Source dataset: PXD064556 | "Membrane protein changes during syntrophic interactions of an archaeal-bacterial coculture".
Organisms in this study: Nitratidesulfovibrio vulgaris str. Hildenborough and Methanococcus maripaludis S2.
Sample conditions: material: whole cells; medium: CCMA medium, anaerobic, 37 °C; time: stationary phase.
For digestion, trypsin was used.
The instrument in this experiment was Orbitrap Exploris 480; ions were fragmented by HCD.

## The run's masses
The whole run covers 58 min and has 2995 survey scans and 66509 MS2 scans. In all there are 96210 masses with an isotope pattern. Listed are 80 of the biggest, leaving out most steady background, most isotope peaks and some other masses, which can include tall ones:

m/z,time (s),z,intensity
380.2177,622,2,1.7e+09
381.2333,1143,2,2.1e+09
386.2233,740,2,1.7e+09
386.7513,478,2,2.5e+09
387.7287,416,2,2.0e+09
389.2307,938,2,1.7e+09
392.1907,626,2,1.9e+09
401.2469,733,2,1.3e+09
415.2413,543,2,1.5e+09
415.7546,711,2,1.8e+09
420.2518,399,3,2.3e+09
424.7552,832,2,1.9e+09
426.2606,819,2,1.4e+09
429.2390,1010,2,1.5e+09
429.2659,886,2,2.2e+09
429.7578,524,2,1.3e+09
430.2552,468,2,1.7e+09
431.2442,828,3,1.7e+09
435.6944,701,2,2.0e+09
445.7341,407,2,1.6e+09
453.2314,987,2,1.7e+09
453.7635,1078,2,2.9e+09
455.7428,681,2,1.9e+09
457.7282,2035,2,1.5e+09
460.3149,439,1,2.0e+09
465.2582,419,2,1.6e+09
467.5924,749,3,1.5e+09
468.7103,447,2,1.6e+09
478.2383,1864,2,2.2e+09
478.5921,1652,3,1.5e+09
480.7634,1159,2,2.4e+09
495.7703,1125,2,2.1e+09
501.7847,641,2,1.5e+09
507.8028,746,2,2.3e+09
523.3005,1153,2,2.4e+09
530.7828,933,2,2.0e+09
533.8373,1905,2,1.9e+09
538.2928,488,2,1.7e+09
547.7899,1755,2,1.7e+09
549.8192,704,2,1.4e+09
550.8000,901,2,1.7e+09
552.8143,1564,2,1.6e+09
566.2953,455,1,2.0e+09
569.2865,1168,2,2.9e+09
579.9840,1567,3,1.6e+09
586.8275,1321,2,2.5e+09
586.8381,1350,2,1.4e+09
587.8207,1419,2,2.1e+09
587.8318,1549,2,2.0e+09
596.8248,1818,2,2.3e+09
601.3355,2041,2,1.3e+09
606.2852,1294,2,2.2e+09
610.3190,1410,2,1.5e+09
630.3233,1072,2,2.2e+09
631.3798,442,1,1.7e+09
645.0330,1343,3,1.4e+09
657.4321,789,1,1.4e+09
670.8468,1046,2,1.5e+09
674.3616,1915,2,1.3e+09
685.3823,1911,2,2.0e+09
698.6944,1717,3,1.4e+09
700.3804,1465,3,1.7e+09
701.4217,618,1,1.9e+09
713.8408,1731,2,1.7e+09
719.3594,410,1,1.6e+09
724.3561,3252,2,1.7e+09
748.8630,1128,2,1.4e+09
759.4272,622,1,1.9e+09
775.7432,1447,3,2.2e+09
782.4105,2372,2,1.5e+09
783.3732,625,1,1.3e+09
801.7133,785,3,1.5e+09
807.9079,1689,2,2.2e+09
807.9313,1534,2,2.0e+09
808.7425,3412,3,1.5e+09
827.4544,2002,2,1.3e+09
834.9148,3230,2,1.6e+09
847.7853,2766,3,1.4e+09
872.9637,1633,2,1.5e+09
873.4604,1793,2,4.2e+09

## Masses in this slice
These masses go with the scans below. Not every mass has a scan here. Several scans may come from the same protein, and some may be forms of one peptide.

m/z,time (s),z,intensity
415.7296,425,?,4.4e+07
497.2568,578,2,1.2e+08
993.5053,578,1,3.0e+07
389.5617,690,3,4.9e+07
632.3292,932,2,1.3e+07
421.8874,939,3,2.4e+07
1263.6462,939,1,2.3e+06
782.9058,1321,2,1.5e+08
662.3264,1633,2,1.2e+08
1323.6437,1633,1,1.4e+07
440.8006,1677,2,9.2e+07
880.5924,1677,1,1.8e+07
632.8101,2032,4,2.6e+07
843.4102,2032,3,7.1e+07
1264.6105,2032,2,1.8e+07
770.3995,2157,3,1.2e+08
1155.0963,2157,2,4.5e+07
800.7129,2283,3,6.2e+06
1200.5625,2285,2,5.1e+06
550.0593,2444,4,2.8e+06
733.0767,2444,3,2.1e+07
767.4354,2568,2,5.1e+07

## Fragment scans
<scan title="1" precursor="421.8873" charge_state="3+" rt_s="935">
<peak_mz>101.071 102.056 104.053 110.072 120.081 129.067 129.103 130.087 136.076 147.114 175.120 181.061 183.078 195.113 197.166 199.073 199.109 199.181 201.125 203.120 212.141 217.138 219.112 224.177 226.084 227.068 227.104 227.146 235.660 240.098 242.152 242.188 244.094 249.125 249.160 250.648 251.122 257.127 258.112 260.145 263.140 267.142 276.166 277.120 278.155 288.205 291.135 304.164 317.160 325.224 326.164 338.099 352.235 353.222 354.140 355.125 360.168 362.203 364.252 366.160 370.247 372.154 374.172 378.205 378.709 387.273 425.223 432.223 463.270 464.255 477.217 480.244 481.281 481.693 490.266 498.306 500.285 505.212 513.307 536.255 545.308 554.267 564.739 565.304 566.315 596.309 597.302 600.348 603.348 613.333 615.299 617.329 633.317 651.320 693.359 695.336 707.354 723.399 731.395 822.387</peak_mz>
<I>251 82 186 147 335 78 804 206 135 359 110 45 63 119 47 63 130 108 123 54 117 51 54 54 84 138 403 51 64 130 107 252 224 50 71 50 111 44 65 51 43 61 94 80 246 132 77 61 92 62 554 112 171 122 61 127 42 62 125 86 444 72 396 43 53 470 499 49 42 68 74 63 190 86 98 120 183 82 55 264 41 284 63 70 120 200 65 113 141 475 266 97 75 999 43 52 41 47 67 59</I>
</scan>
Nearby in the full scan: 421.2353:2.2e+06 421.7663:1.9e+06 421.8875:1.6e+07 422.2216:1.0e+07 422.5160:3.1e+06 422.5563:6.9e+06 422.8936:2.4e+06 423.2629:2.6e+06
Ranked matches: {"KLQQDPEFMK": "99%"}
Source protein: Cytochrome c nitrite reductase subunit NrfA (nrfA, Q72EF3, Nitratidesulfovibrio vulgaris)
Peak annotations: y5 651.320 | y1-H2O 129.103 | y5(2+) 326.164 | y3 425.223 | b5 613.333 | b3 370.247 | PE internal 227.104 | PEF internal 374.172 | y1 147.114 | immonium F 120.081 | y4 554.267 | y4-H2O 536.255 | b2 242.188 | immonium Q 101.071 | y2 278.155 | QD internal 244.094 | y1-NH3 130.087 | b5-NH3 596.309 | b4-NH3 481.281 | immonium M 104.053 | b3-H2O 352.235 | PE-CO internal 199.109 | b3-NH3 353.222 | b4 498.306 | LQ internal 242.152 | y5-H2O(2+) 317.160 | immonium E 102.056 | PEFM internal 505.212 | EF internal 277.120 | QQD internal 372.154 | b2-H2O 224.177 | y2-H2O 260.145 | EF-CO internal 249.125 | QQ internal 257.127 | b6-NH3 693.359

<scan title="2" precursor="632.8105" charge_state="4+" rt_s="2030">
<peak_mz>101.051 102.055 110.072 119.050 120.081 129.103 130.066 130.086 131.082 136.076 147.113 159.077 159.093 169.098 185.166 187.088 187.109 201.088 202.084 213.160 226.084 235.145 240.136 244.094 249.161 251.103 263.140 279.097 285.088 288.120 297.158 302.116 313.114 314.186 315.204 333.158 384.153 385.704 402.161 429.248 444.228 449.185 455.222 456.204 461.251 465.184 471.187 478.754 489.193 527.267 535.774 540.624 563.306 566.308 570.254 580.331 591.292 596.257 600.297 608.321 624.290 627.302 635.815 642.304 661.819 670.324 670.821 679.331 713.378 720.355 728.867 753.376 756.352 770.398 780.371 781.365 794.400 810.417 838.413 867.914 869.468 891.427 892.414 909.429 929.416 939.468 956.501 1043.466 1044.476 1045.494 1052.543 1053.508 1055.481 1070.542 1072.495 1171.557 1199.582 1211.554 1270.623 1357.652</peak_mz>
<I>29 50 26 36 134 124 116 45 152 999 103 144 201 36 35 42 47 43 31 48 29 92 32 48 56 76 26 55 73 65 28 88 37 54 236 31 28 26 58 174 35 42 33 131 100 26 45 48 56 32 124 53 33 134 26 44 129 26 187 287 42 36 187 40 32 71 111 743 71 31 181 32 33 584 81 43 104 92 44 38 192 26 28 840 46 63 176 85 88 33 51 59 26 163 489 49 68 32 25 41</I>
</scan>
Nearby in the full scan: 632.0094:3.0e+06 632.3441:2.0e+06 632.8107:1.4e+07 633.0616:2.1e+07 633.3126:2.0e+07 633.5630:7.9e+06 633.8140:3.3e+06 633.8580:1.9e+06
Ranked matches: {"KGQFFWDYVSAENSVGFHNPAK": "99%"}
Source protein: Cytochrome c nitrite reductase subunit NrfA (nrfA, Q72EF3, Nitratidesulfovibrio vulgaris)
Peak annotations: immonium Y 136.076 | b7 909.429 | y13(2+) 679.331 | y7 770.398 | b8 1072.495 | b5 608.321 | y3 315.204 | immonium W 159.093 | y8 869.468 | y11(2+) 600.297 | y12(2+) 635.815 | y14(2+) 728.867 | y9 956.501 | y4 429.248 | y10 1070.542 | SA-CO internal 131.082 | SA internal 159.077 | immonium F 120.081 | y5 566.308 | GFHN internal 456.204 | b5-NH3 591.292 | y1-H2O 129.103 | y10(2+) 535.774 | y13-NH3(2+) 670.821 | b6 794.400 | y1 147.113 | b4 461.251 | YV-CO internal 235.145 | WD internal 302.116 | DY-CO internal 251.103 | y13-H2O(2+) 670.324 | y6 713.378 | y11 1199.582 | SAE internal 288.120 | y9-NH3 939.468 | y10-NH3 1053.508 | SAEN internal 402.161 | DY internal 279.097 | b3 314.186 | immonium E 102.055 | b9 1171.557 | EN internal 244.094 | y9(2+) 478.754 | VS internal 187.109 | y1-NH3 130.086 | a5 580.331 | AE internal 201.088 | FWD internal 449.185 | y13 1357.652 | y16(2+) 867.914 | b2-NH3 169.098 | y12-NH3(2+) 627.302 | b4-NH3 444.228 | b7(2+) 455.222 | y10-NH3(2+) 527.267 | y7-NH3 753.376 | y14-NH3(2+) 720.355 | GQF internal 333.158 | NS internal 202.084 | EN-H2O internal 226.084 | b3-NH3 297.158 | b7-H2O 891.427 | FFWD internal 596.257 | YV internal 263.140 | immonium H 110.072 | y7(2+) 385.704 | y12 1270.623

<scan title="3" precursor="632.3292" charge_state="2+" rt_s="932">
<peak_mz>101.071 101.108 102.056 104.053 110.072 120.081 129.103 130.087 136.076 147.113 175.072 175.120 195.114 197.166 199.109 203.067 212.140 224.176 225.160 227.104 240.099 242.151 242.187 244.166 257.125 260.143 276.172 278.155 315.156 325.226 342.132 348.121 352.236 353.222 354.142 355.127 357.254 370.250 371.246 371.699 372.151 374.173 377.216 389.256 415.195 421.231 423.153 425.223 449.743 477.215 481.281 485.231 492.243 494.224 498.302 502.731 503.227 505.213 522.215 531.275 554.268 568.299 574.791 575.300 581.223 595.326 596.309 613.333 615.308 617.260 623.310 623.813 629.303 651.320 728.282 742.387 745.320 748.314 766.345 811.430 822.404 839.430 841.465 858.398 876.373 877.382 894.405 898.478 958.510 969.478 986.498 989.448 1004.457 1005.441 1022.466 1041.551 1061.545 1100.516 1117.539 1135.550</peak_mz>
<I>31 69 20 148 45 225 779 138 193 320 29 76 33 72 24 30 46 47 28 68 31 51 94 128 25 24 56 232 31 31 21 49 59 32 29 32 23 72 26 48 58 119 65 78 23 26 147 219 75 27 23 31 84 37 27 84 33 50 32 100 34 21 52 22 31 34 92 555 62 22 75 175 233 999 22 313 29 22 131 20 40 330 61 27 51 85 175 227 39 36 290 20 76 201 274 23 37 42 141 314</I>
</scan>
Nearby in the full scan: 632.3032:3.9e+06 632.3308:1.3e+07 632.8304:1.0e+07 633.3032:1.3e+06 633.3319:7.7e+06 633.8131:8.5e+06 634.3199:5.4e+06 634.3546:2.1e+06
The same neutral mass as scan 1, at another charge and at about the same time. The peaks in common include that scan's b3, b4, b5, y1, y2, y3, y4 and y5.
Ranked matches: {"KLQQDPEFMK": "99%"}
Source protein: Cytochrome c nitrite reductase subunit NrfA (nrfA, Q72EF3, Nitratidesulfovibrio vulgaris)
Peak annotations: y5 651.320 | y1-H2O 129.103 | b5 613.333 | b7 839.430 | y1 147.113 | y9 1135.550 | b8 986.498 | y8 1022.466 | y2 278.155 | immonium F 120.081 | y3 425.223 | y8-NH3 1005.441 | y7 894.405 | precursor-NH3(2+) 623.813 | immonium M 104.053 | b9 1117.539 | y1-NH3 130.087 | y6 766.345 | PEF internal 374.173 | b2 242.187 | b5-NH3 596.309 | y7-NH3 877.382 | y8-H2O(2+) 502.731 | y8-H2O 1004.457 | b3 370.250 | a1 101.108 | PE internal 227.104 | b3-H2O 352.236 | QQD internal 372.151 | LQ internal 242.151 | PEFM internal 505.213 | b2-H2O 224.176 | b9-NH3 1100.516 | b7-NH3 822.404 | b8-NH3 969.478 | y4 554.268 | b5-H2O 595.326 | y8-NH3(2+) 503.227 | b3-NH3 353.222 | immonium Q 101.071 | b2-NH3 225.160 | b4 498.302 | QQ internal 257.125 | y2-H2O 260.143 | PE-CO internal 199.109 | b4-NH3 481.281 | DPE internal 342.132 | immonium E 102.056 | a7 811.430
Likely also present: DSYGVLHDTTR/2 at m/z 632.31, with y1 175.120 | b2 203.067 | y3 377.216 | b4 423.153 | y4 492.243 | y5 629.303 | y6 742.387 | y8 898.478 | y9 1061.545

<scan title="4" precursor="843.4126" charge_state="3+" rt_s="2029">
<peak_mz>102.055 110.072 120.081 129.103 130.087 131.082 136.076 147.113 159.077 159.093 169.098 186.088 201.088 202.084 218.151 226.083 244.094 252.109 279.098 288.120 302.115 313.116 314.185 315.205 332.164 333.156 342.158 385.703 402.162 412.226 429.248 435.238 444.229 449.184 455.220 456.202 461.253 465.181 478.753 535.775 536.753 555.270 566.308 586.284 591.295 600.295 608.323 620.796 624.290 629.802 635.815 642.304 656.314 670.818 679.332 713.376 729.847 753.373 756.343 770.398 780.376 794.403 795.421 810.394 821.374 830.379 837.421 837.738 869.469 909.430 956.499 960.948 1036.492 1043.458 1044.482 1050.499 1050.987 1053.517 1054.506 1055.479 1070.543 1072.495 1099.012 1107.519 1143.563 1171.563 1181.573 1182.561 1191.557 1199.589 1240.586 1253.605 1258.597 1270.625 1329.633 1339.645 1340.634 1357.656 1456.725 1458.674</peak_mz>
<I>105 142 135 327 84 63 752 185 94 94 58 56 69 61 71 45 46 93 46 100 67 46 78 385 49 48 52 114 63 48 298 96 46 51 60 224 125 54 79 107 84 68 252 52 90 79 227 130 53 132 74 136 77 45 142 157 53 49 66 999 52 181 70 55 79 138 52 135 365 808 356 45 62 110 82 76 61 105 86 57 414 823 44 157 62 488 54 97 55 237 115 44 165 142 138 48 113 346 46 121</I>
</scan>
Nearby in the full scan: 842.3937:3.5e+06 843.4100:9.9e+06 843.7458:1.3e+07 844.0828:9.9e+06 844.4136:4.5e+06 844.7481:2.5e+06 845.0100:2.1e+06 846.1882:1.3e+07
The same neutral mass as scan 2, in a different charge state and at about the same time. Shared peaks include scan 2's y10, y10(2+), y11, y11(2+), y12, y12(2+), y13 and y13(2+).
Ranked matches: {"KGQFFWDYVSAENSVGFHNPAK": "99%"}
Source protein: Cytochrome c nitrite reductase subunit NrfA (nrfA, Q72EF3, Nitratidesulfovibrio vulgaris)
Peak annotations: y7 770.398 | b8 1072.495 | b7 909.430 | immonium Y 136.076 | b9 1171.563 | y10 1070.543 | y3 315.205 | y8 869.469 | y9 956.499 | y13 1357.656 | y1-H2O 129.103 | y4 429.248 | y5 566.308 | y11 1199.589 | b5 608.323 | GFHN internal 456.202 | y1 147.113 | b6 794.403 | b10 1258.597 | y6 713.376 | b19(2+) 1107.519 | y13(2+) 679.332 | y12 1270.625 | immonium H 110.072 | b11 1329.633 | b14(2+) 830.379 | precursor-NH3(3+) 837.738 | immonium F 120.081 | b10(2+) 629.802 | b10-H2O(2+) 620.796 | b4 461.253 | b12 1458.674 | b10-H2O 1240.586 | y7(2+) 385.703 | y13-NH3 1340.634 | y10(2+) 535.775 | y10-NH3 1053.517 | immonium E 102.055 | SAE internal 288.120 | y11-NH3 1182.561 | y8(2+) 435.238 | SA internal 159.077 | immonium W 159.093 | HN internal 252.109 | b5-NH3 591.295 | b8(2+) 536.753 | y1-NH3 130.087 | b14-H2O(2+) 821.374 | y9(2+) 478.753 | y11(2+) 600.295 | b3 314.185 | b11-H2O(2+) 656.314 | b18(2+) 1050.499 | y12(2+) 635.815 | y2 218.151 | AE internal 201.088 | WD internal 302.115 | SAEN internal 402.162 | SA-CO internal 131.082 | a9 1143.563 | NS internal 202.084 | b7(2+) 455.220 | b2-NH3 169.098 | GQ internal 186.088 | y15(2+) 810.394 | b21(2+) 1191.557 | y11-H2O 1181.573 | WDY internal 465.181 | b12(2+) 729.847 | b9(2+) 586.284 | GFH internal 342.158 | FWD internal 449.184 | y7-NH3 753.373 | y13-H2O 1339.645 | GQF internal 333.156 | y4-NH3 412.226 | EN internal 244.094 | DY internal 279.098 | b4-NH3 444.229 | y14 1456.725 | y13-NH3(2+) 670.818 | y17(2+) 960.948 | EN-H2O internal 226.083 | y12-NH3 1253.605

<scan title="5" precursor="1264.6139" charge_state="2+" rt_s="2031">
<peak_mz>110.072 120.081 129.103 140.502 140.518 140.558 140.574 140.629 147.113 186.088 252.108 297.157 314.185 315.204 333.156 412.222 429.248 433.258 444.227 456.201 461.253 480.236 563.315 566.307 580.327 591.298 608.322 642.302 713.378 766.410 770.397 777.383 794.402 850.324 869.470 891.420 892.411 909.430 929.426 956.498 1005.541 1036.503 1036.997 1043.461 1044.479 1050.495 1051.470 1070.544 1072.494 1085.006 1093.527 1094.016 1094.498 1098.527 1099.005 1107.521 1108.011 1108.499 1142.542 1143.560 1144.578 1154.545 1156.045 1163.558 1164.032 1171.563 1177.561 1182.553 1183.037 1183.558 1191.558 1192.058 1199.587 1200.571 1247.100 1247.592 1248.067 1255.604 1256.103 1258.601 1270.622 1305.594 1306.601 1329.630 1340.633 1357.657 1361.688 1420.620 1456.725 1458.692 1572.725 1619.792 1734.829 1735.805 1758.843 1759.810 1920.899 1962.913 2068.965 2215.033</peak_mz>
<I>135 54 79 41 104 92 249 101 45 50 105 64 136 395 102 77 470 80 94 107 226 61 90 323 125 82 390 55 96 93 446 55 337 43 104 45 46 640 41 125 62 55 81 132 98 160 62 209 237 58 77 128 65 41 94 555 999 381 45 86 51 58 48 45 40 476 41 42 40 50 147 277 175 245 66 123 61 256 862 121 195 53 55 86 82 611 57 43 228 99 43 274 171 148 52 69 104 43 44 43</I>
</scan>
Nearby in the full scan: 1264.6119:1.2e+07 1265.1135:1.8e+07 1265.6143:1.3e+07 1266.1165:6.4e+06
Same neutral mass as scan 2, in a different charge state and at about the same time. The peaks in common include that scan's y6, y7, y8, y9, y10, y11, y12 and y13.
Ranked matches: {"KGQFFWDYVSAENSVGFHNPAK": "99%"}
Source protein: Cytochrome c nitrite reductase subunit NrfA (nrfA, Q72EF3, Nitratidesulfovibrio vulgaris)
Peak annotations: y19(2+) 1108.011 | precursor-NH3(2+) 1256.103 | b7 909.430 | y13 1357.657 | b19(2+) 1107.521 | b9 1171.563 | y4 429.248 | y7 770.397 | y3 315.204 | b5 608.322 | b6 794.402 | y5 566.307 | y21-NH3(2+) 1192.058 | y15 1619.792 | precursor-H2O(2+) 1255.604 | y21(2+) 1200.571 | b8 1072.494 | y14 1456.725 | b4 461.253 | y10 1070.544 | y12 1270.622 | y11 1199.587 | y16 1734.829 | b18(2+) 1050.495 | b21(2+) 1191.558 | b3 314.185 | immonium H 110.072 | a5 580.327 | y9 956.498 | b10 1258.601 | GFHN internal 456.201 | HN internal 252.108 | y17 1920.899 | y8 869.470 | GQF internal 333.156 | b12 1458.692 | y6 713.378 | b4-NH3 444.227 | b19-NH3(2+) 1099.005 | a6 766.410 | b11 1329.630 | b5-NH3 591.298 | y13-NH3 1340.633 | a4 433.258 | y1-H2O 129.103 | y4-NH3 412.222 | b3-NH3 297.157 | b9-NH3 1154.545 | b6-NH3 777.383 | immonium F 120.081 | GQ internal 186.088 | y11-NH3 M+1 1183.558 | b20(2+) 1156.045 | b7-NH3 892.411 | y1 147.113 | b7-H2O 891.420 | b17 1962.913 | b13 1572.725 | y19 2215.033 | y11-NH3 1182.553 | b21-NH3(2+) 1183.037

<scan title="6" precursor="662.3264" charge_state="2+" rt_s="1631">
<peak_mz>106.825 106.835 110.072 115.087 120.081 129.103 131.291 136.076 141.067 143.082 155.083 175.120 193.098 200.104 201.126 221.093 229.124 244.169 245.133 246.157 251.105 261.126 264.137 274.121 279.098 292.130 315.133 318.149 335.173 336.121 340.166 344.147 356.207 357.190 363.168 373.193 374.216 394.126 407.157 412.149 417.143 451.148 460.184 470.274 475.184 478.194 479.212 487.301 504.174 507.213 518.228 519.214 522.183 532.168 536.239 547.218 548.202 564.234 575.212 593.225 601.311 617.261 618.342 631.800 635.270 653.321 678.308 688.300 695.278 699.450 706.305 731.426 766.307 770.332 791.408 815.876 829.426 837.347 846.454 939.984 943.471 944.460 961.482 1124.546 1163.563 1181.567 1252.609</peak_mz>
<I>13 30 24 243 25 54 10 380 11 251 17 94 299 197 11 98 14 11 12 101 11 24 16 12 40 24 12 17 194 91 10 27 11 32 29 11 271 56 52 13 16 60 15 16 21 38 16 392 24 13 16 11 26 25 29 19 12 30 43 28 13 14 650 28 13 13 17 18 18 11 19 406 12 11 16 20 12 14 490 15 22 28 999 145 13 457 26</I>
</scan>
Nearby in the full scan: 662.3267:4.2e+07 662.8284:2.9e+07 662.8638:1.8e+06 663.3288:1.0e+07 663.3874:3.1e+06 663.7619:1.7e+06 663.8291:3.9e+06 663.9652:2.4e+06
Ranked matches: {"AAGYDDLMIQAR": "99%"}
Source protein: Cytochrome c nitrite reductase subunit NrfA (nrfA, Q72EF3, Nitratidesulfovibrio vulgaris)
Peak annotations: y8 961.482 | y5 618.342 | y7 846.454 | y10 1181.567 | y6 731.426 | y4 487.301 | immonium Y 136.076 | GY-CO internal 193.098 | y3 374.216 | b2 143.082 | a2 115.087 | b3 200.104 | a4 335.173 | y9 1124.546 | y2 246.157 | GY internal 221.093 | y1 175.120 | GYD internal 336.121 | GYDD internal 451.148 | YDD internal 394.126 | AGYD internal 407.157 | b6-H2O 575.212 | YD internal 279.098 | b5 478.194 | y3-NH3 357.190 | b4 363.168 | b6 593.225 | y8-NH3 944.460 | DDL internal 344.147 | y11 1252.609 | AGY internal 292.130 | y8-H2O 943.471 | DDLM internal 475.184 | b7 706.305 | b7-H2O 688.300 | a7 678.308 | y4-NH3 470.274 | b5-H2O 460.184 | b8 837.347 | precursor-H2O(2+) 653.321 | y5-NH3 601.311 | y10-H2O 1163.563 | YDDL internal 507.213 | LM internal 245.133 | y7-NH3 829.426 | YD-CO internal 251.105 | MIQ internal 373.193 | y3-H2O 356.207

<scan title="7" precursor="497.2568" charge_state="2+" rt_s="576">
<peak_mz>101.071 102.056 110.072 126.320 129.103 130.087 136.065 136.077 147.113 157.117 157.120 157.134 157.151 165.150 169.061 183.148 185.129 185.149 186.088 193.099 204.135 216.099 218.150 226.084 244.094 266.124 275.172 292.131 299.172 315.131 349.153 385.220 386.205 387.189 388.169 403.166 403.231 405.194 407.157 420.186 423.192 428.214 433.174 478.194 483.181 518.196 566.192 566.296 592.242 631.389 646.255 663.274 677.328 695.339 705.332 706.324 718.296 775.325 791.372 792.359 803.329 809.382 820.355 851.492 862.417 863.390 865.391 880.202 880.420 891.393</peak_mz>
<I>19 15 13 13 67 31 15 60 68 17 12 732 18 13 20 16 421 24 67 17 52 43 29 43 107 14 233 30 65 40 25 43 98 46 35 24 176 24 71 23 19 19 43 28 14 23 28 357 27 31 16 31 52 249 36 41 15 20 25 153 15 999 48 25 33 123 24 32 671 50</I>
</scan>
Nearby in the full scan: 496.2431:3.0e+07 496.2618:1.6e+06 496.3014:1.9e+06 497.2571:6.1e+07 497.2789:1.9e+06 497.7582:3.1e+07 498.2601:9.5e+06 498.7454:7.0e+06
Ranked matches: {"LANEYQGAK": "99%"}
Source protein: Cytochrome c nitrite reductase subunit NrfA (nrfA, Q72EF3, Nitratidesulfovibrio vulgaris)
Peak annotations: y7 809.382 | a2 157.134 | y8 880.420 | b2 185.129 | y5 566.296 | y6 695.339 | y3 275.172 | y4 403.231 | y7-NH3 792.359 | y8-NH3 863.390 | NE internal 244.094 | y4-NH3 386.205 | NEY internal 407.157 | y1 147.113 | AN internal 186.088 | y1-H2O 129.103 | b3 299.172 | immonium Y 136.077 | y6-H2O 677.328 | NE-CO internal 216.099 | NE-H2O internal 226.084 | y4-H2O 385.220 | ANE internal 315.131 | y1-NH3 130.087 | YQ internal 292.131 | y2 218.150 | ANEY internal 478.194 | YQG internal 349.153 | y7-H2O 791.372 | y7(2+) 405.194 | YQGA internal 420.186 | b4 428.214 | immonium Q 101.071 | immonium E 102.056

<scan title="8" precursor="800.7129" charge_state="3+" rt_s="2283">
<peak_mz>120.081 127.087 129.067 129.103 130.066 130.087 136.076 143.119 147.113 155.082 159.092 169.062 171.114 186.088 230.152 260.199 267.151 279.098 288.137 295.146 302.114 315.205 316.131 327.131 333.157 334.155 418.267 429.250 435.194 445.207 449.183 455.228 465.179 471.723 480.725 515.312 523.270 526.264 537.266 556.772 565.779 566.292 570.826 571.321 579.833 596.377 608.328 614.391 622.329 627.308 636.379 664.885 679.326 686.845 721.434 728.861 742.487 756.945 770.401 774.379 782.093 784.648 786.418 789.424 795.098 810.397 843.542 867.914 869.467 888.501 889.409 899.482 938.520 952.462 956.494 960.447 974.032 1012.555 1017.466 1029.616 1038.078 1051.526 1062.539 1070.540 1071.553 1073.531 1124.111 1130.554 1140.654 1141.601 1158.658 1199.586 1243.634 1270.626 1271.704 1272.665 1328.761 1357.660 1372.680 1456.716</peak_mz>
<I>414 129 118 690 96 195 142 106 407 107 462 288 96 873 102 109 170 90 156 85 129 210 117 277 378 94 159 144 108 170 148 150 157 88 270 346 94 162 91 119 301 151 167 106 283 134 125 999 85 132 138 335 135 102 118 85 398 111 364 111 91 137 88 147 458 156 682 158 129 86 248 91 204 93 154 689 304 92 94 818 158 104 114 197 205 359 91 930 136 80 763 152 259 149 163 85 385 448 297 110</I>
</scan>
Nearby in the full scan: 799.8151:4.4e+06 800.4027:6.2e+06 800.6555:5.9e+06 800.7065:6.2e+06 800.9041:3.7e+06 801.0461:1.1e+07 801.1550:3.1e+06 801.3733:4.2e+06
Against scan 2, the neutral mass is about 128.10 Da lighter. Shared peaks include scan 2's y9, y10, y11, y12, y13, y13(2+), y14(2+) and y16(2+). Shifted by that mass: scan 2's b3 to 186.088 (b2 here), b4 to 333.157 (b3 here).
Ranked matches: {"GQFFWDYVSAENSVGFHNPAK": "99%"}
Source protein: Cytochrome c nitrite reductase subunit NrfA (nrfA, Q72EF3, Nitratidesulfovibrio vulgaris)
Peak annotations: b2 186.088 | y1-H2O 129.103 | immonium W 159.092 | y13 1357.660 | immonium F 120.081 | y1 147.113 | b3 333.157 | y7 770.401 | b2-NH3 169.062 | y3 315.205 | y10 1070.540 | y1-NH3 130.087 | y16(2+) 867.914 | WDY internal 465.179 | y15(2+) 810.397 | y9 956.494 | y11 1199.586 | y12 1270.626 | FWD internal 449.183 | y4 429.250 | immonium Y 136.076 | y13(2+) 679.326 | y12-NH3(2+) 627.308 | y8 869.467 | b3-NH3 316.131 | y14 1456.716 | y14(2+) 728.861

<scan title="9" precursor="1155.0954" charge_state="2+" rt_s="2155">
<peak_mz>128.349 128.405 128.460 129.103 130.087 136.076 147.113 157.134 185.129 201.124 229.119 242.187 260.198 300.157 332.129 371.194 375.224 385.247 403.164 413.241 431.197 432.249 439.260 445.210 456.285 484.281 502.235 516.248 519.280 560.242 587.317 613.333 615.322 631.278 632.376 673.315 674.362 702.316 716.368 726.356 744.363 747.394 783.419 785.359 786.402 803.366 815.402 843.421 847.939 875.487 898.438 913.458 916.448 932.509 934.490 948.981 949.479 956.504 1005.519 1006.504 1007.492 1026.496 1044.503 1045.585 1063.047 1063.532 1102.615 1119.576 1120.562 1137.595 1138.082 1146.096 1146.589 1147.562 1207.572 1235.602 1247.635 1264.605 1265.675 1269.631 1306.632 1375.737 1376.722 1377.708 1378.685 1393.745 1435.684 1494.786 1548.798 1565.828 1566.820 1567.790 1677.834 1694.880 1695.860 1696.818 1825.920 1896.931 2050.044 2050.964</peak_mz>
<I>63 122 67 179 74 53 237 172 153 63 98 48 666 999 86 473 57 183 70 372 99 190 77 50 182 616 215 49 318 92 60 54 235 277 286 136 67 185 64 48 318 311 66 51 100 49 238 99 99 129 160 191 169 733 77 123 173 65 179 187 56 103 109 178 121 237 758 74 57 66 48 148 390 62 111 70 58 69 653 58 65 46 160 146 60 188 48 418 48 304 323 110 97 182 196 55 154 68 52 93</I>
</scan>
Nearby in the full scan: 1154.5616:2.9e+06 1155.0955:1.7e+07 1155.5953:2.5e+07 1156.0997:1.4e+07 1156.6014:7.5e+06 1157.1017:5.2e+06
Ranked matches: {"AIDLAMEATQYGIGKDLSGDIK": "99%"}
Source protein: Cytochrome c nitrite reductase subunit NrfA (nrfA, Q72EF3, Nitratidesulfovibrio vulgaris)
Peak annotations: b3 300.157 | y11 1102.615 | y9 932.509 | y2 260.198 | y12 1265.675 | b5 484.281 | y14 1494.786 | precursor-NH3(2+) 1146.589 | b4 413.241 | y15 M+1 1566.820 | y5 519.280 | b7 744.363 | y7 747.394 | y15 1565.828 | b8 815.402 | y1 147.113 | b6 615.322 | y17(2+) 913.458 | y4 432.249 | y13 1393.745 | a4 385.247 | a5 456.285 | y16 1694.880 | y1-H2O 129.103 | y19(2+) 1005.519 | y10 1045.585 | y18(2+) M+1 949.479 | a2 157.134 | b9 916.448 | y13-NH3 1376.722 | b9-H2O 898.438 | y17 1825.920 | b2 185.129 | precursor-H2O(2+) 1146.096 | y8 875.487 | y18(2+) 948.981 | y20(2+) 1063.047 | b11 1207.572 | b10 1044.503 | b10-H2O 1026.496 | y16(2+) 847.939 | DLAM internal 431.197 | ID internal 229.119 | b16 1677.834 | AME internal 332.129 | y21(2+) 1119.576 | y1-NH3 130.087 | AMEA internal 403.164 | b12 1264.605 | y18 1896.931 | y15(2+) 783.419 | a7 716.368 | LS internal 201.124 | y3 375.224 | immonium Y 136.076 | y15-NH3 1548.798 | b7-H2O 726.356 | y2-H2O 242.187 | y13-H2O 1375.737

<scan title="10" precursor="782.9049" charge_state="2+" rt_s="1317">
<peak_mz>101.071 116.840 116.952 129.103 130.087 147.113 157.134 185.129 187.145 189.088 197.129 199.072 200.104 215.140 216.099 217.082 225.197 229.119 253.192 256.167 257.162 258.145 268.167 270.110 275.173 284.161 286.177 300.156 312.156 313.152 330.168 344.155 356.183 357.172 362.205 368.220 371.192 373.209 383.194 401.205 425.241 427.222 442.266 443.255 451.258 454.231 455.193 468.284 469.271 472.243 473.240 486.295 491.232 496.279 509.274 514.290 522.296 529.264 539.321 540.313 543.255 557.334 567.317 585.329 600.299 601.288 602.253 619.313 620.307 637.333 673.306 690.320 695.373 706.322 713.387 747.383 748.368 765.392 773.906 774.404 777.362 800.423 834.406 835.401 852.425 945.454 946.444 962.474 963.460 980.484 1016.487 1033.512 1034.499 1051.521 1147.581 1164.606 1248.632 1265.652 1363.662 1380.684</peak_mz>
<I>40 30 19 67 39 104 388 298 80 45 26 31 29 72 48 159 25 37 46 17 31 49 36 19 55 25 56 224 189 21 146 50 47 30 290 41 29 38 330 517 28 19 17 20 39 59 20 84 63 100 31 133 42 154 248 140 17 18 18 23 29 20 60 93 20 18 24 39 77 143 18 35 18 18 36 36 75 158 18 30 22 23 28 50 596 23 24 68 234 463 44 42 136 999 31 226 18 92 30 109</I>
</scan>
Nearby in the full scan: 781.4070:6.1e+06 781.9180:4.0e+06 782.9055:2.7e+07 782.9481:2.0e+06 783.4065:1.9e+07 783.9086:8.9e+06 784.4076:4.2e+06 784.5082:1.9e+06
Ranked matches: {"ALDTLAQSQQFSQK": "99%"}
Source protein: Cytochrome c nitrite reductase subunit NrfA (nrfA, Q72EF3, Nitratidesulfovibrio vulgaris)
Peak annotations: y9 1051.521 | y7 852.425 | b4 401.205 | y8 980.484 | a2 157.134 | b4-H2O 383.194 | b2 185.129 | y3 362.205 | y4 509.274 | y8-NH3 963.460 | y10 1164.606 | b3 300.156 | LDT-H2O internal 312.156 | DT internal 217.082 | y6 765.392 | b5-H2O 496.279 | LDT internal 330.168 | y5 637.333 | b5 514.290 | y9-NH3 1034.499 | a5 486.295 | y12 1380.684 | y1 147.113 | b6 585.329 | y11 1265.652 | TL-CO internal 187.145 | y5-NH3 620.307 | y6-NH3 748.368 | TL internal 215.140 | y8-H2O 962.474 | y1-H2O 129.103 | b6-H2O 567.317 | TLA internal 286.177 | y2 275.173 | y7-NH3 835.401 | QSQ internal 344.155 | y2-NH3 258.145 | QS internal 216.099 | DT-CO internal 189.088 | y9-H2O 1033.512 | immonium Q 101.071 | y1-NH3 130.087 | a4 373.209 | LD internal 229.119 | TLA-H2O internal 268.167 | y13(2+) 747.383 | b7 713.387 | y10-NH3 1147.581 | DT-H2O internal 199.072 | y2-H2O 257.162 | y12-NH3 1363.662 | precursor-H2O(2+) M+1 774.404 | AQ internal 200.104 | TL-H2O internal 197.129 | b8 800.423 | LDTL internal 443.255 | a6 557.334 | b7-H2O 695.373 | y11-NH3 1248.632 | precursor-H2O(2+) 773.906

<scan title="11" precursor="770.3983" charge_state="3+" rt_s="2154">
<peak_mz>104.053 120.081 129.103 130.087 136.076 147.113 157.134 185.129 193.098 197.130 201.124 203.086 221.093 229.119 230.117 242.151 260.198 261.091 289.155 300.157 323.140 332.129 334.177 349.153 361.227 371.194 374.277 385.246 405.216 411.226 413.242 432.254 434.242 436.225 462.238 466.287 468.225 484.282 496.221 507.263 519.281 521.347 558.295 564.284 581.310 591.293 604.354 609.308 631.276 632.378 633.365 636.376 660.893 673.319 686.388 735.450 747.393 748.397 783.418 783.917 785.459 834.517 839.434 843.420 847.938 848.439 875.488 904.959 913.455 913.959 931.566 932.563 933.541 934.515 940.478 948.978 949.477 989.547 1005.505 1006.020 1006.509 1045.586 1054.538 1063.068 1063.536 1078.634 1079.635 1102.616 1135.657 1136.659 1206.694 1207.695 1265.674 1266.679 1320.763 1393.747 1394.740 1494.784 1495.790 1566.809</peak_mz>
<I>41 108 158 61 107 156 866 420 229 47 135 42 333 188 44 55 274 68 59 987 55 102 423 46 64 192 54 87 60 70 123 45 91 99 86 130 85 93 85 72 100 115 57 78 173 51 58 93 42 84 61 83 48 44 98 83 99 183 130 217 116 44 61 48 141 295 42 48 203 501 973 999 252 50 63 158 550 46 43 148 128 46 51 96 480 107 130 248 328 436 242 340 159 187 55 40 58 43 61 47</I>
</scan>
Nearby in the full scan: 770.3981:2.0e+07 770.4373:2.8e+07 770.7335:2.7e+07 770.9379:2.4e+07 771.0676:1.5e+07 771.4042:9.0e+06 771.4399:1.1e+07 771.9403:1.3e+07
The same neutral mass as scan 9, at another charge and at about the same time. Recurring here: scan 9's y11, y12, y13, y14, y15(2+), y16(2+), y17(2+) and y18(2+).
Ranked matches: {"AIDLAMEATQYGIGKDLSGDIK": "99%"}
Source protein: Cytochrome c nitrite reductase subunit NrfA (nrfA, Q72EF3, Nitratidesulfovibrio vulgaris)
Peak annotations: b3 300.157 | a2 157.134 | b2 185.129 | y2 260.198 | y11 1102.616 | y15(2+) M+1 783.917 | y17(2+) 913.455 | y12 M+1 1266.679 | y12 1265.674 | y18(2+) 948.978 | y1-H2O 129.103 | y1 147.113 | y16(2+) 847.938 | y15(2+) 783.418 | b4 413.242 | immonium Y 136.076 | AME internal 332.129 | y5 519.281 | y7 747.393 | b5 484.282 | a4 385.246 | y14 M+1 1495.790 | y1-NH3 130.087 | y16-NH3(2+) 839.434 | y13 M+1 1394.740 | QYG internal 349.153 | y10 1045.586 | y14 1494.784 | y8 875.488 | immonium M 104.053 | y13 1393.747
Likely also present: GYLAGFPVVDFKVK/2 at m/z 770.44, with b2 221.093 | b3 334.177 | y3 374.277 | b4 405.216 | b5 462.238 | y4 521.347 | b6 609.308 | y5 636.376 | y7 834.517 | y8 931.566 | y9 1078.634 | y10 1135.657 | y11 1206.694

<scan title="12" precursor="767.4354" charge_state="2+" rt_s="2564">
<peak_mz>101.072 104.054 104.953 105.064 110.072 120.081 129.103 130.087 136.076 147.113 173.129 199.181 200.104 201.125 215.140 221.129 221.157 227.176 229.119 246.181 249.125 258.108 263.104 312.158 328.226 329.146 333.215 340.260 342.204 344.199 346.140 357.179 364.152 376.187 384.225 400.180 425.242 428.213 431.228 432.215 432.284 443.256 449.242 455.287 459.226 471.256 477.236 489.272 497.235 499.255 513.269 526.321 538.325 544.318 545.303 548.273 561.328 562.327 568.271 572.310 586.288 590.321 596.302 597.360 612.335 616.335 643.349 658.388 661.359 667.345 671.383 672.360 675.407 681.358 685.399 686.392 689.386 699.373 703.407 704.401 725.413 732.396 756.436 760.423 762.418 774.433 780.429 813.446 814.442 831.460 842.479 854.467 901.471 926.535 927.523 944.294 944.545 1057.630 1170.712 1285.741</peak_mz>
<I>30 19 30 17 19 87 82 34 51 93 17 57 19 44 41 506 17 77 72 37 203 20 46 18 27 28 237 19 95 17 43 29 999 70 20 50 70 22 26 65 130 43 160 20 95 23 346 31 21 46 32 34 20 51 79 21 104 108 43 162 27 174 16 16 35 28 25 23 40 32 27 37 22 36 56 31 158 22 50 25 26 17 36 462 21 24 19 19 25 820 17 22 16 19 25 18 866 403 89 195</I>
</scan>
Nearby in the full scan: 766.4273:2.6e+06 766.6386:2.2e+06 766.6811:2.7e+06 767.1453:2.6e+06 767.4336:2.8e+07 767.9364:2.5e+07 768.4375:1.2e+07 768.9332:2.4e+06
Ranked matches: {"TFDLLLAAQEVSVK": "99%"}
Source protein: Cytochrome c nitrite reductase subunit NrfA (nrfA, Q72EF3, Nitratidesulfovibrio vulgaris)
Peak annotations: b3 364.152 | y9 944.545 | y8 831.460 | a2 221.129 | y7 760.423 | y10 1057.630 | b4 477.236 | y3 333.215 | b2 249.125 | y12 1285.741 | b5 590.321 | b5-H2O 572.310 | a4 449.242 | y6 689.386 | y4 432.284 | a5 562.327 | y5 561.328 | b4-H2O 459.226 | DLL internal 342.204 | y1 147.113 | y11 1170.712 | immonium F 120.081 | y1-H2O 129.103 | LL internal 227.176 | DL internal 229.119 | FDL internal 376.187 | LL-CO internal 199.181 | b6-H2O 685.399 | b6 703.407 | FD internal 263.104 | DL-CO internal 201.125 | b3-H2O 346.140 | y6-NH3 672.360 | y2 246.181 | b7-H2O 756.436 | y1-NH3 130.087 | FDLL internal 489.272 | immonium Q 101.072 | QEV internal 357.179 | AQE internal 329.146 | y9-NH3 927.523 | AQEV internal 428.213 | a6 675.407 | QE internal 258.108 | LAAQ internal 384.225 | DLLL internal 455.287 | AQ internal 200.104 | y8-H2O 813.446 | y9-H2O 926.535 | LLL internal 340.260

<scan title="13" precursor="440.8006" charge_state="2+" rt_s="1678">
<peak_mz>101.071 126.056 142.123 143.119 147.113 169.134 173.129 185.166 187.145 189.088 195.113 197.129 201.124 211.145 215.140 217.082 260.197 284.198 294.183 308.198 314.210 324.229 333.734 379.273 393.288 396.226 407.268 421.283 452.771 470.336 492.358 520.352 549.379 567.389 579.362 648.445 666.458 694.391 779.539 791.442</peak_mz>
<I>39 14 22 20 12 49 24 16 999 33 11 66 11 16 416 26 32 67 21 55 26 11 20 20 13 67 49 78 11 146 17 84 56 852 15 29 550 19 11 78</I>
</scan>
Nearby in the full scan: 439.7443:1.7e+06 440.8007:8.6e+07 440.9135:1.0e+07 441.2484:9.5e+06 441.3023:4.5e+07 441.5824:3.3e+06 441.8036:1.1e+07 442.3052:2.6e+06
Ranked matches: {"TIVPPILK": "99%"}
Source protein: Cytochrome c nitrite reductase subunit NrfA (nrfA, Q72EF3, Nitratidesulfovibrio vulgaris)
Peak annotations: a2 187.145 | y5 567.389 | y6 666.458 | b2 215.140 | y4 470.336 | PPIL internal 421.283 | y5(2+) 284.198 | b2-H2O 197.129 | PPI internal 308.198 | IVPP internal 407.268 | y2 260.197 | b3 314.210 | VPP internal 294.183 | y6(2+) 333.734 | PI internal 211.145 | y1 147.113 | PIL internal 324.229 | y7 779.539 | PP internal 195.113

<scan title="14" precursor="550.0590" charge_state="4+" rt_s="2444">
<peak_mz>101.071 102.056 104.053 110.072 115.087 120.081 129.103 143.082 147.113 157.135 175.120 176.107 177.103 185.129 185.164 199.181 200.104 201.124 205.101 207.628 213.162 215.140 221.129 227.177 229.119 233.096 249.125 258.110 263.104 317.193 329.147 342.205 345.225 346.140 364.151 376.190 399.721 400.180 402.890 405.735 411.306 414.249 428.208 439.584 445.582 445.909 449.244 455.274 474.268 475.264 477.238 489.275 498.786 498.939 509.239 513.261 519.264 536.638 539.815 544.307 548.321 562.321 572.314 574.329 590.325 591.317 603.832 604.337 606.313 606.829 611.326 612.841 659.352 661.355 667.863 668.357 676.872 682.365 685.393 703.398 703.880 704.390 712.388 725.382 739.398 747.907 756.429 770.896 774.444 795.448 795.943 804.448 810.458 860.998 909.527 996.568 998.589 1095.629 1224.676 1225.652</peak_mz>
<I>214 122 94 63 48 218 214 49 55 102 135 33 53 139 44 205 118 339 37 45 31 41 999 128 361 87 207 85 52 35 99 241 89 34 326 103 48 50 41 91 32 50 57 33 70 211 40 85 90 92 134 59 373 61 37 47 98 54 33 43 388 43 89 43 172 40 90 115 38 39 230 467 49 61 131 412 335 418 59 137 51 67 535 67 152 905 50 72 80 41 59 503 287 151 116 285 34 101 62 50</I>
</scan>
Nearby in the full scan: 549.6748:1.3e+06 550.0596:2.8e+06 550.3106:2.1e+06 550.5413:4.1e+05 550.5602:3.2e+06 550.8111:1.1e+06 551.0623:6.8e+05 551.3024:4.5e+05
Compared with scan 12, the neutral mass is about 663.35 Da heavier. Recurring here: scan 12's b2, b3, b4, b5 and b6. Moved by the same mass: that scan's y1 to 810.458 (y7 here), y2 to 909.527 (y8 here), y3 to 996.568 (y9 here), y4 to 1095.629 (y10 here), y5 to 1224.676 (y11 here).
Ranked matches: {"TFDLLLAAQEVSVKAHEAVR": "99%"}
Source protein: Cytochrome c nitrite reductase subunit NrfA (nrfA, Q72EF3, Nitratidesulfovibrio vulgaris)
Peak annotations: a2 221.129 | y14(2+) 747.907 | y13(2+) 712.388 | y15(2+) 804.448 | y11(2+) 612.841 | y6 682.365 | y12-NH3(2+) 668.357 | y10(2+) 548.321 | y9(2+) 498.786 | DL internal 229.119 | DL-CO internal 201.124 | y12(2+) 676.872 | b3 364.151 | y7 810.458 | y9 996.568 | DLL internal 342.205 | y5 611.326 | immonium F 120.081 | immonium Q 101.071 | b2 249.125 | LL-CO internal 199.181 | b5 590.325 | y14-NH3(2+) 739.398 | y16(2+) 860.998 | LA internal 185.129 | b6 703.398 | y1 175.120 | b4 477.238 | y12-H2O(2+) 667.863 | LL internal 227.177 | immonium E 102.056 | AQ internal 200.104 | y8 909.527 | y11-NH3(2+) 604.337 | FDL internal 376.190 | LA-CO internal 157.135 | y10 1095.629 | AQE internal 329.147 | y13(3+) 475.264 | y7(2+) 405.735 | y4 474.268 | y11-H2O(2+) 603.832 | y3 345.225 | b5-H2O 572.314 | y8(2+) 455.274 | QE internal 258.110 | b7 774.444 | immonium H 110.072 | y11 1224.676 | y14(3+) 498.939 | b6-H2O 685.393 | y15-NH3(2+) 795.943 | FDLL internal 489.275 | y15(3+) 536.638 | FD internal 263.104 | y13-NH3(2+) 703.880 | b7-H2O 756.429 | AA internal 143.082 | AA-CO internal 115.087 | y16(3+) 574.329 | y15-H2O(2+) 795.448 | a4 449.244 | b3-H2O 346.140 | y10-NH3(2+) 539.815

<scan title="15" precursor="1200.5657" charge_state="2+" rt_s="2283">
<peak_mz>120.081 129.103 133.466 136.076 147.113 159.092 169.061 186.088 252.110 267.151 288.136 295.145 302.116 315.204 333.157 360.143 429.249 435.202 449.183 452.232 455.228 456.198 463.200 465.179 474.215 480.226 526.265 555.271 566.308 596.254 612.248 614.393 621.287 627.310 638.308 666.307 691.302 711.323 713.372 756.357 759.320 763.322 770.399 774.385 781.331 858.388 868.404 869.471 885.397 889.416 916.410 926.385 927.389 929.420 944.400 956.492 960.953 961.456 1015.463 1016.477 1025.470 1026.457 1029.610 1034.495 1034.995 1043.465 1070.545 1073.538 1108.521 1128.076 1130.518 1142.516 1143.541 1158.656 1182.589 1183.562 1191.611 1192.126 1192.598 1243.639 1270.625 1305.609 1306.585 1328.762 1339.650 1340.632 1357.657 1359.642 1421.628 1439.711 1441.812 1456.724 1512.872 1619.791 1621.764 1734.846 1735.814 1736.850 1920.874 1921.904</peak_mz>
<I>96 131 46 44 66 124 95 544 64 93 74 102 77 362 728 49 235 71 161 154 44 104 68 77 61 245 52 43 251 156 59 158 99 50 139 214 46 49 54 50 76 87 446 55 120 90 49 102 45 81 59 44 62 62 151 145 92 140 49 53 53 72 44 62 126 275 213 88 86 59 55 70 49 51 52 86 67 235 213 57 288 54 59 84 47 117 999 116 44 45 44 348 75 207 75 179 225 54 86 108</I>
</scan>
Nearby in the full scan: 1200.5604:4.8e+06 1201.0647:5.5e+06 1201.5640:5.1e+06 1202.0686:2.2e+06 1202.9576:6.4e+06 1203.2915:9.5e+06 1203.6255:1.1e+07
Same neutral mass as scan 8, in a different charge state and at about the same time. Shared peaks include scan 8's y4, y7, y8, y9, y10, y12, y13 and y14.
Ranked matches: {"GQFFWDYVSAENSVGFHNPAK": "99%"}
Source protein: Cytochrome c nitrite reductase subunit NrfA (nrfA, Q72EF3, Nitratidesulfovibrio vulgaris)
Peak annotations: y13 1357.657 | b3 333.157 | b2 186.088 | y7 770.399 | y3 315.204 | y14 1456.724 | y12 1270.625 | b8 1043.465 | y5 566.308 | b4 480.226 | y4 429.249 | b5 666.307 | y10 1070.545 | y15 1619.791 | FWD internal 449.183 | FFWD internal 596.254 | a4 452.232 | b7 944.400 | y9 956.492 | y17(2+) M+1 961.456 | a5 638.308 | y1-H2O 129.103 | y18(2+) M+1 1034.995 | immonium W 159.092 | b6 781.331 | y13-NH3 1340.632 | FF internal 295.145 | y8 869.471 | immonium F 120.081 | b2-NH3 169.061 | FF-CO internal 267.151 | y17(2+) 960.953 | b6-H2O 763.322 | WDY internal 465.179 | WD internal 302.116 | b4-NH3 463.200 | y1 147.113 | HN internal 252.110 | y18(2+) 1034.495 | FWDY internal 612.248 | a7 916.410 | y6 713.372 | y12-NH3(2+) 627.310 | y13-H2O 1339.650 | y14-NH3 1439.711 | b7-H2O 926.385 | immonium Y 136.076

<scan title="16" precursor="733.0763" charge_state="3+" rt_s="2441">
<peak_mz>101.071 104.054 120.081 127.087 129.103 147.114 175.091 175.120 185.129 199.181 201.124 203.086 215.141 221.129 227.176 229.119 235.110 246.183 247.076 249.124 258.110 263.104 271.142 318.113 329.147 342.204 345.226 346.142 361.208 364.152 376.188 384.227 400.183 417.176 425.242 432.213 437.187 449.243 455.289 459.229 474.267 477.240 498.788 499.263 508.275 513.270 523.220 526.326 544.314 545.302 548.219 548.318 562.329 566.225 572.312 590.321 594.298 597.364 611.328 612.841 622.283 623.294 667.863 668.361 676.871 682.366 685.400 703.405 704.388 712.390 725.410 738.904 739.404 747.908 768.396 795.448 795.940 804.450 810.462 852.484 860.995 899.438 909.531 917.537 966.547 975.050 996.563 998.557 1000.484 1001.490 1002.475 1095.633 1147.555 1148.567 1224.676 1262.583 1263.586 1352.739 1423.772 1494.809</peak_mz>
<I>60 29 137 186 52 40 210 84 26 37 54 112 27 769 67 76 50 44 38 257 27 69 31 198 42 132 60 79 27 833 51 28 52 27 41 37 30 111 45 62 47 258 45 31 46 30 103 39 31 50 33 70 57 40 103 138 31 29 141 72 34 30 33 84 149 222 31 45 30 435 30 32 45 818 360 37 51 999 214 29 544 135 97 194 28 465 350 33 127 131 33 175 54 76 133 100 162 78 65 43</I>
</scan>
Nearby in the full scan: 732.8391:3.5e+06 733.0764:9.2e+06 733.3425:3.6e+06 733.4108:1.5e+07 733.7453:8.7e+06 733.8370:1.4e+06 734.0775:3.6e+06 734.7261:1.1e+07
The same neutral mass as scan 14, at another charge and at about the same time. Recurring here: that scan's y10(2+), y11, y11(2+), y12(2+), y13(2+), y14(2+), y15(2+) and y16(2+).
Ranked matches: {"TFDLLLAAQEVSVKAHEAVR": "99%"}
Source protein: Cytochrome c nitrite reductase subunit NrfA (nrfA, Q72EF3, Nitratidesulfovibrio vulgaris)
Peak annotations: y15(2+) 804.450 | b3 364.152 | y14(2+) 747.908 | a2 221.129 | y16(2+) 860.995 | y18(2+) 975.050 | y13(2+) 712.390 | y9 996.563 | b4 477.240 | b2 249.124 | y6 682.366 | y7 810.462 | y17(2+) 917.537 | y10 1095.633 | y12(2+) 676.871 | y5 611.328 | b5 590.321 | immonium F 120.081 | y11 1224.676 | DLL internal 342.204 | a4 449.243 | b5-H2O 572.312 | y8 909.531 | y1 175.120 | y12-NH3(2+) 668.361 | b3-H2O 346.142 | y12 1352.739 | DL internal 229.119 | y11(2+) 612.841 | y10(2+) 548.318 | FD internal 263.104 | LL internal 227.176 | y13 1423.772 | b4-H2O 459.229 | immonium Q 101.071 | y3 345.226 | a5 562.329 | DL-CO internal 201.124 | AAQE internal 400.183 | FDL internal 376.188 | y15-NH3(2+) 795.940 | FD-CO internal 235.110 | y4 474.267 | b6 703.405 | y9(2+) 498.788 | DLLL internal 455.289 | y14-H2O(2+) M+1 739.404 | y14 1494.809 | AQE internal 329.147 | y15-H2O(2+) 795.448 | LL-CO internal 199.181 | y12-H2O(2+) 667.863 | y14-H2O(2+) 738.904 | b6-H2O 685.400 | y5-NH3 594.298 | AAQ internal 271.142 | y16-NH3(2+) 852.484 | LAAQ internal 384.227 | QE internal 258.110 | LA internal 185.129
Likely also present: AMDFTMPYFDVK/2 at m/z 732.84, with y1 147.114 | b2 203.086 | y2 246.183 | b3 318.113 | y3 361.208 | y4 508.275 | y6 768.396 | y7 899.438 | y8 1000.484 | y9 1147.555 | y10 1262.583

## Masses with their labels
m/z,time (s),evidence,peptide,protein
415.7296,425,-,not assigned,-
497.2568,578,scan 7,LANEYQGAK,nrfA
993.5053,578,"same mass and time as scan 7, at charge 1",LANEYQGAK,nrfA
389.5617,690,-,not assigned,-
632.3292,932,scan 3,KLQQDPEFMK,nrfA
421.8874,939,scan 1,KLQQDPEFMK,nrfA
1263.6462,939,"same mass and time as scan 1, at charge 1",KLQQDPEFMK,nrfA
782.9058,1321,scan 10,ALDTLAQSQQFSQK,nrfA
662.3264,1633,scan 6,AAGYDDLMIQAR,nrfA
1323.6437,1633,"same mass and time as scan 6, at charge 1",AAGYDDLMIQAR,nrfA
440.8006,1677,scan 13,TIVPPILK,nrfA
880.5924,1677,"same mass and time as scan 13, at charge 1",TIVPPILK,nrfA
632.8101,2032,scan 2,KGQFFWDYVSAENSVGFHNPAK,nrfA
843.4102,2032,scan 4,KGQFFWDYVSAENSVGFHNPAK,nrfA
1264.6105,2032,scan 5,KGQFFWDYVSAENSVGFHNPAK,nrfA
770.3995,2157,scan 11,AIDLAMEATQYGIGKDLSGDIK,nrfA
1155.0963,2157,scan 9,AIDLAMEATQYGIGKDLSGDIK,nrfA
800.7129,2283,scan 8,GQFFWDYVSAENSVGFHNPAK,nrfA
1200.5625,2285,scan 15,GQFFWDYVSAENSVGFHNPAK,nrfA
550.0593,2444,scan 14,TFDLLLAAQEVSVKAHEAVR,nrfA
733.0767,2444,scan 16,TFDLLLAAQEVSVKAHEAVR,nrfA
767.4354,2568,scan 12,TFDLLLAAQEVSVK,nrfA

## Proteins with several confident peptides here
- Scans 1, 2, 3, 4, 5, 6, 7, 8, 9, 10, 11, 12, 13, 14, 15 and 16: 10 peptides of Cytochrome c nitrite reductase subunit NrfA (nrfA, Q72EF3, Nitratidesulfovibrio vulgaris). These scans cover residues 372-412, 417-482 and 486-495 of its 524 residues.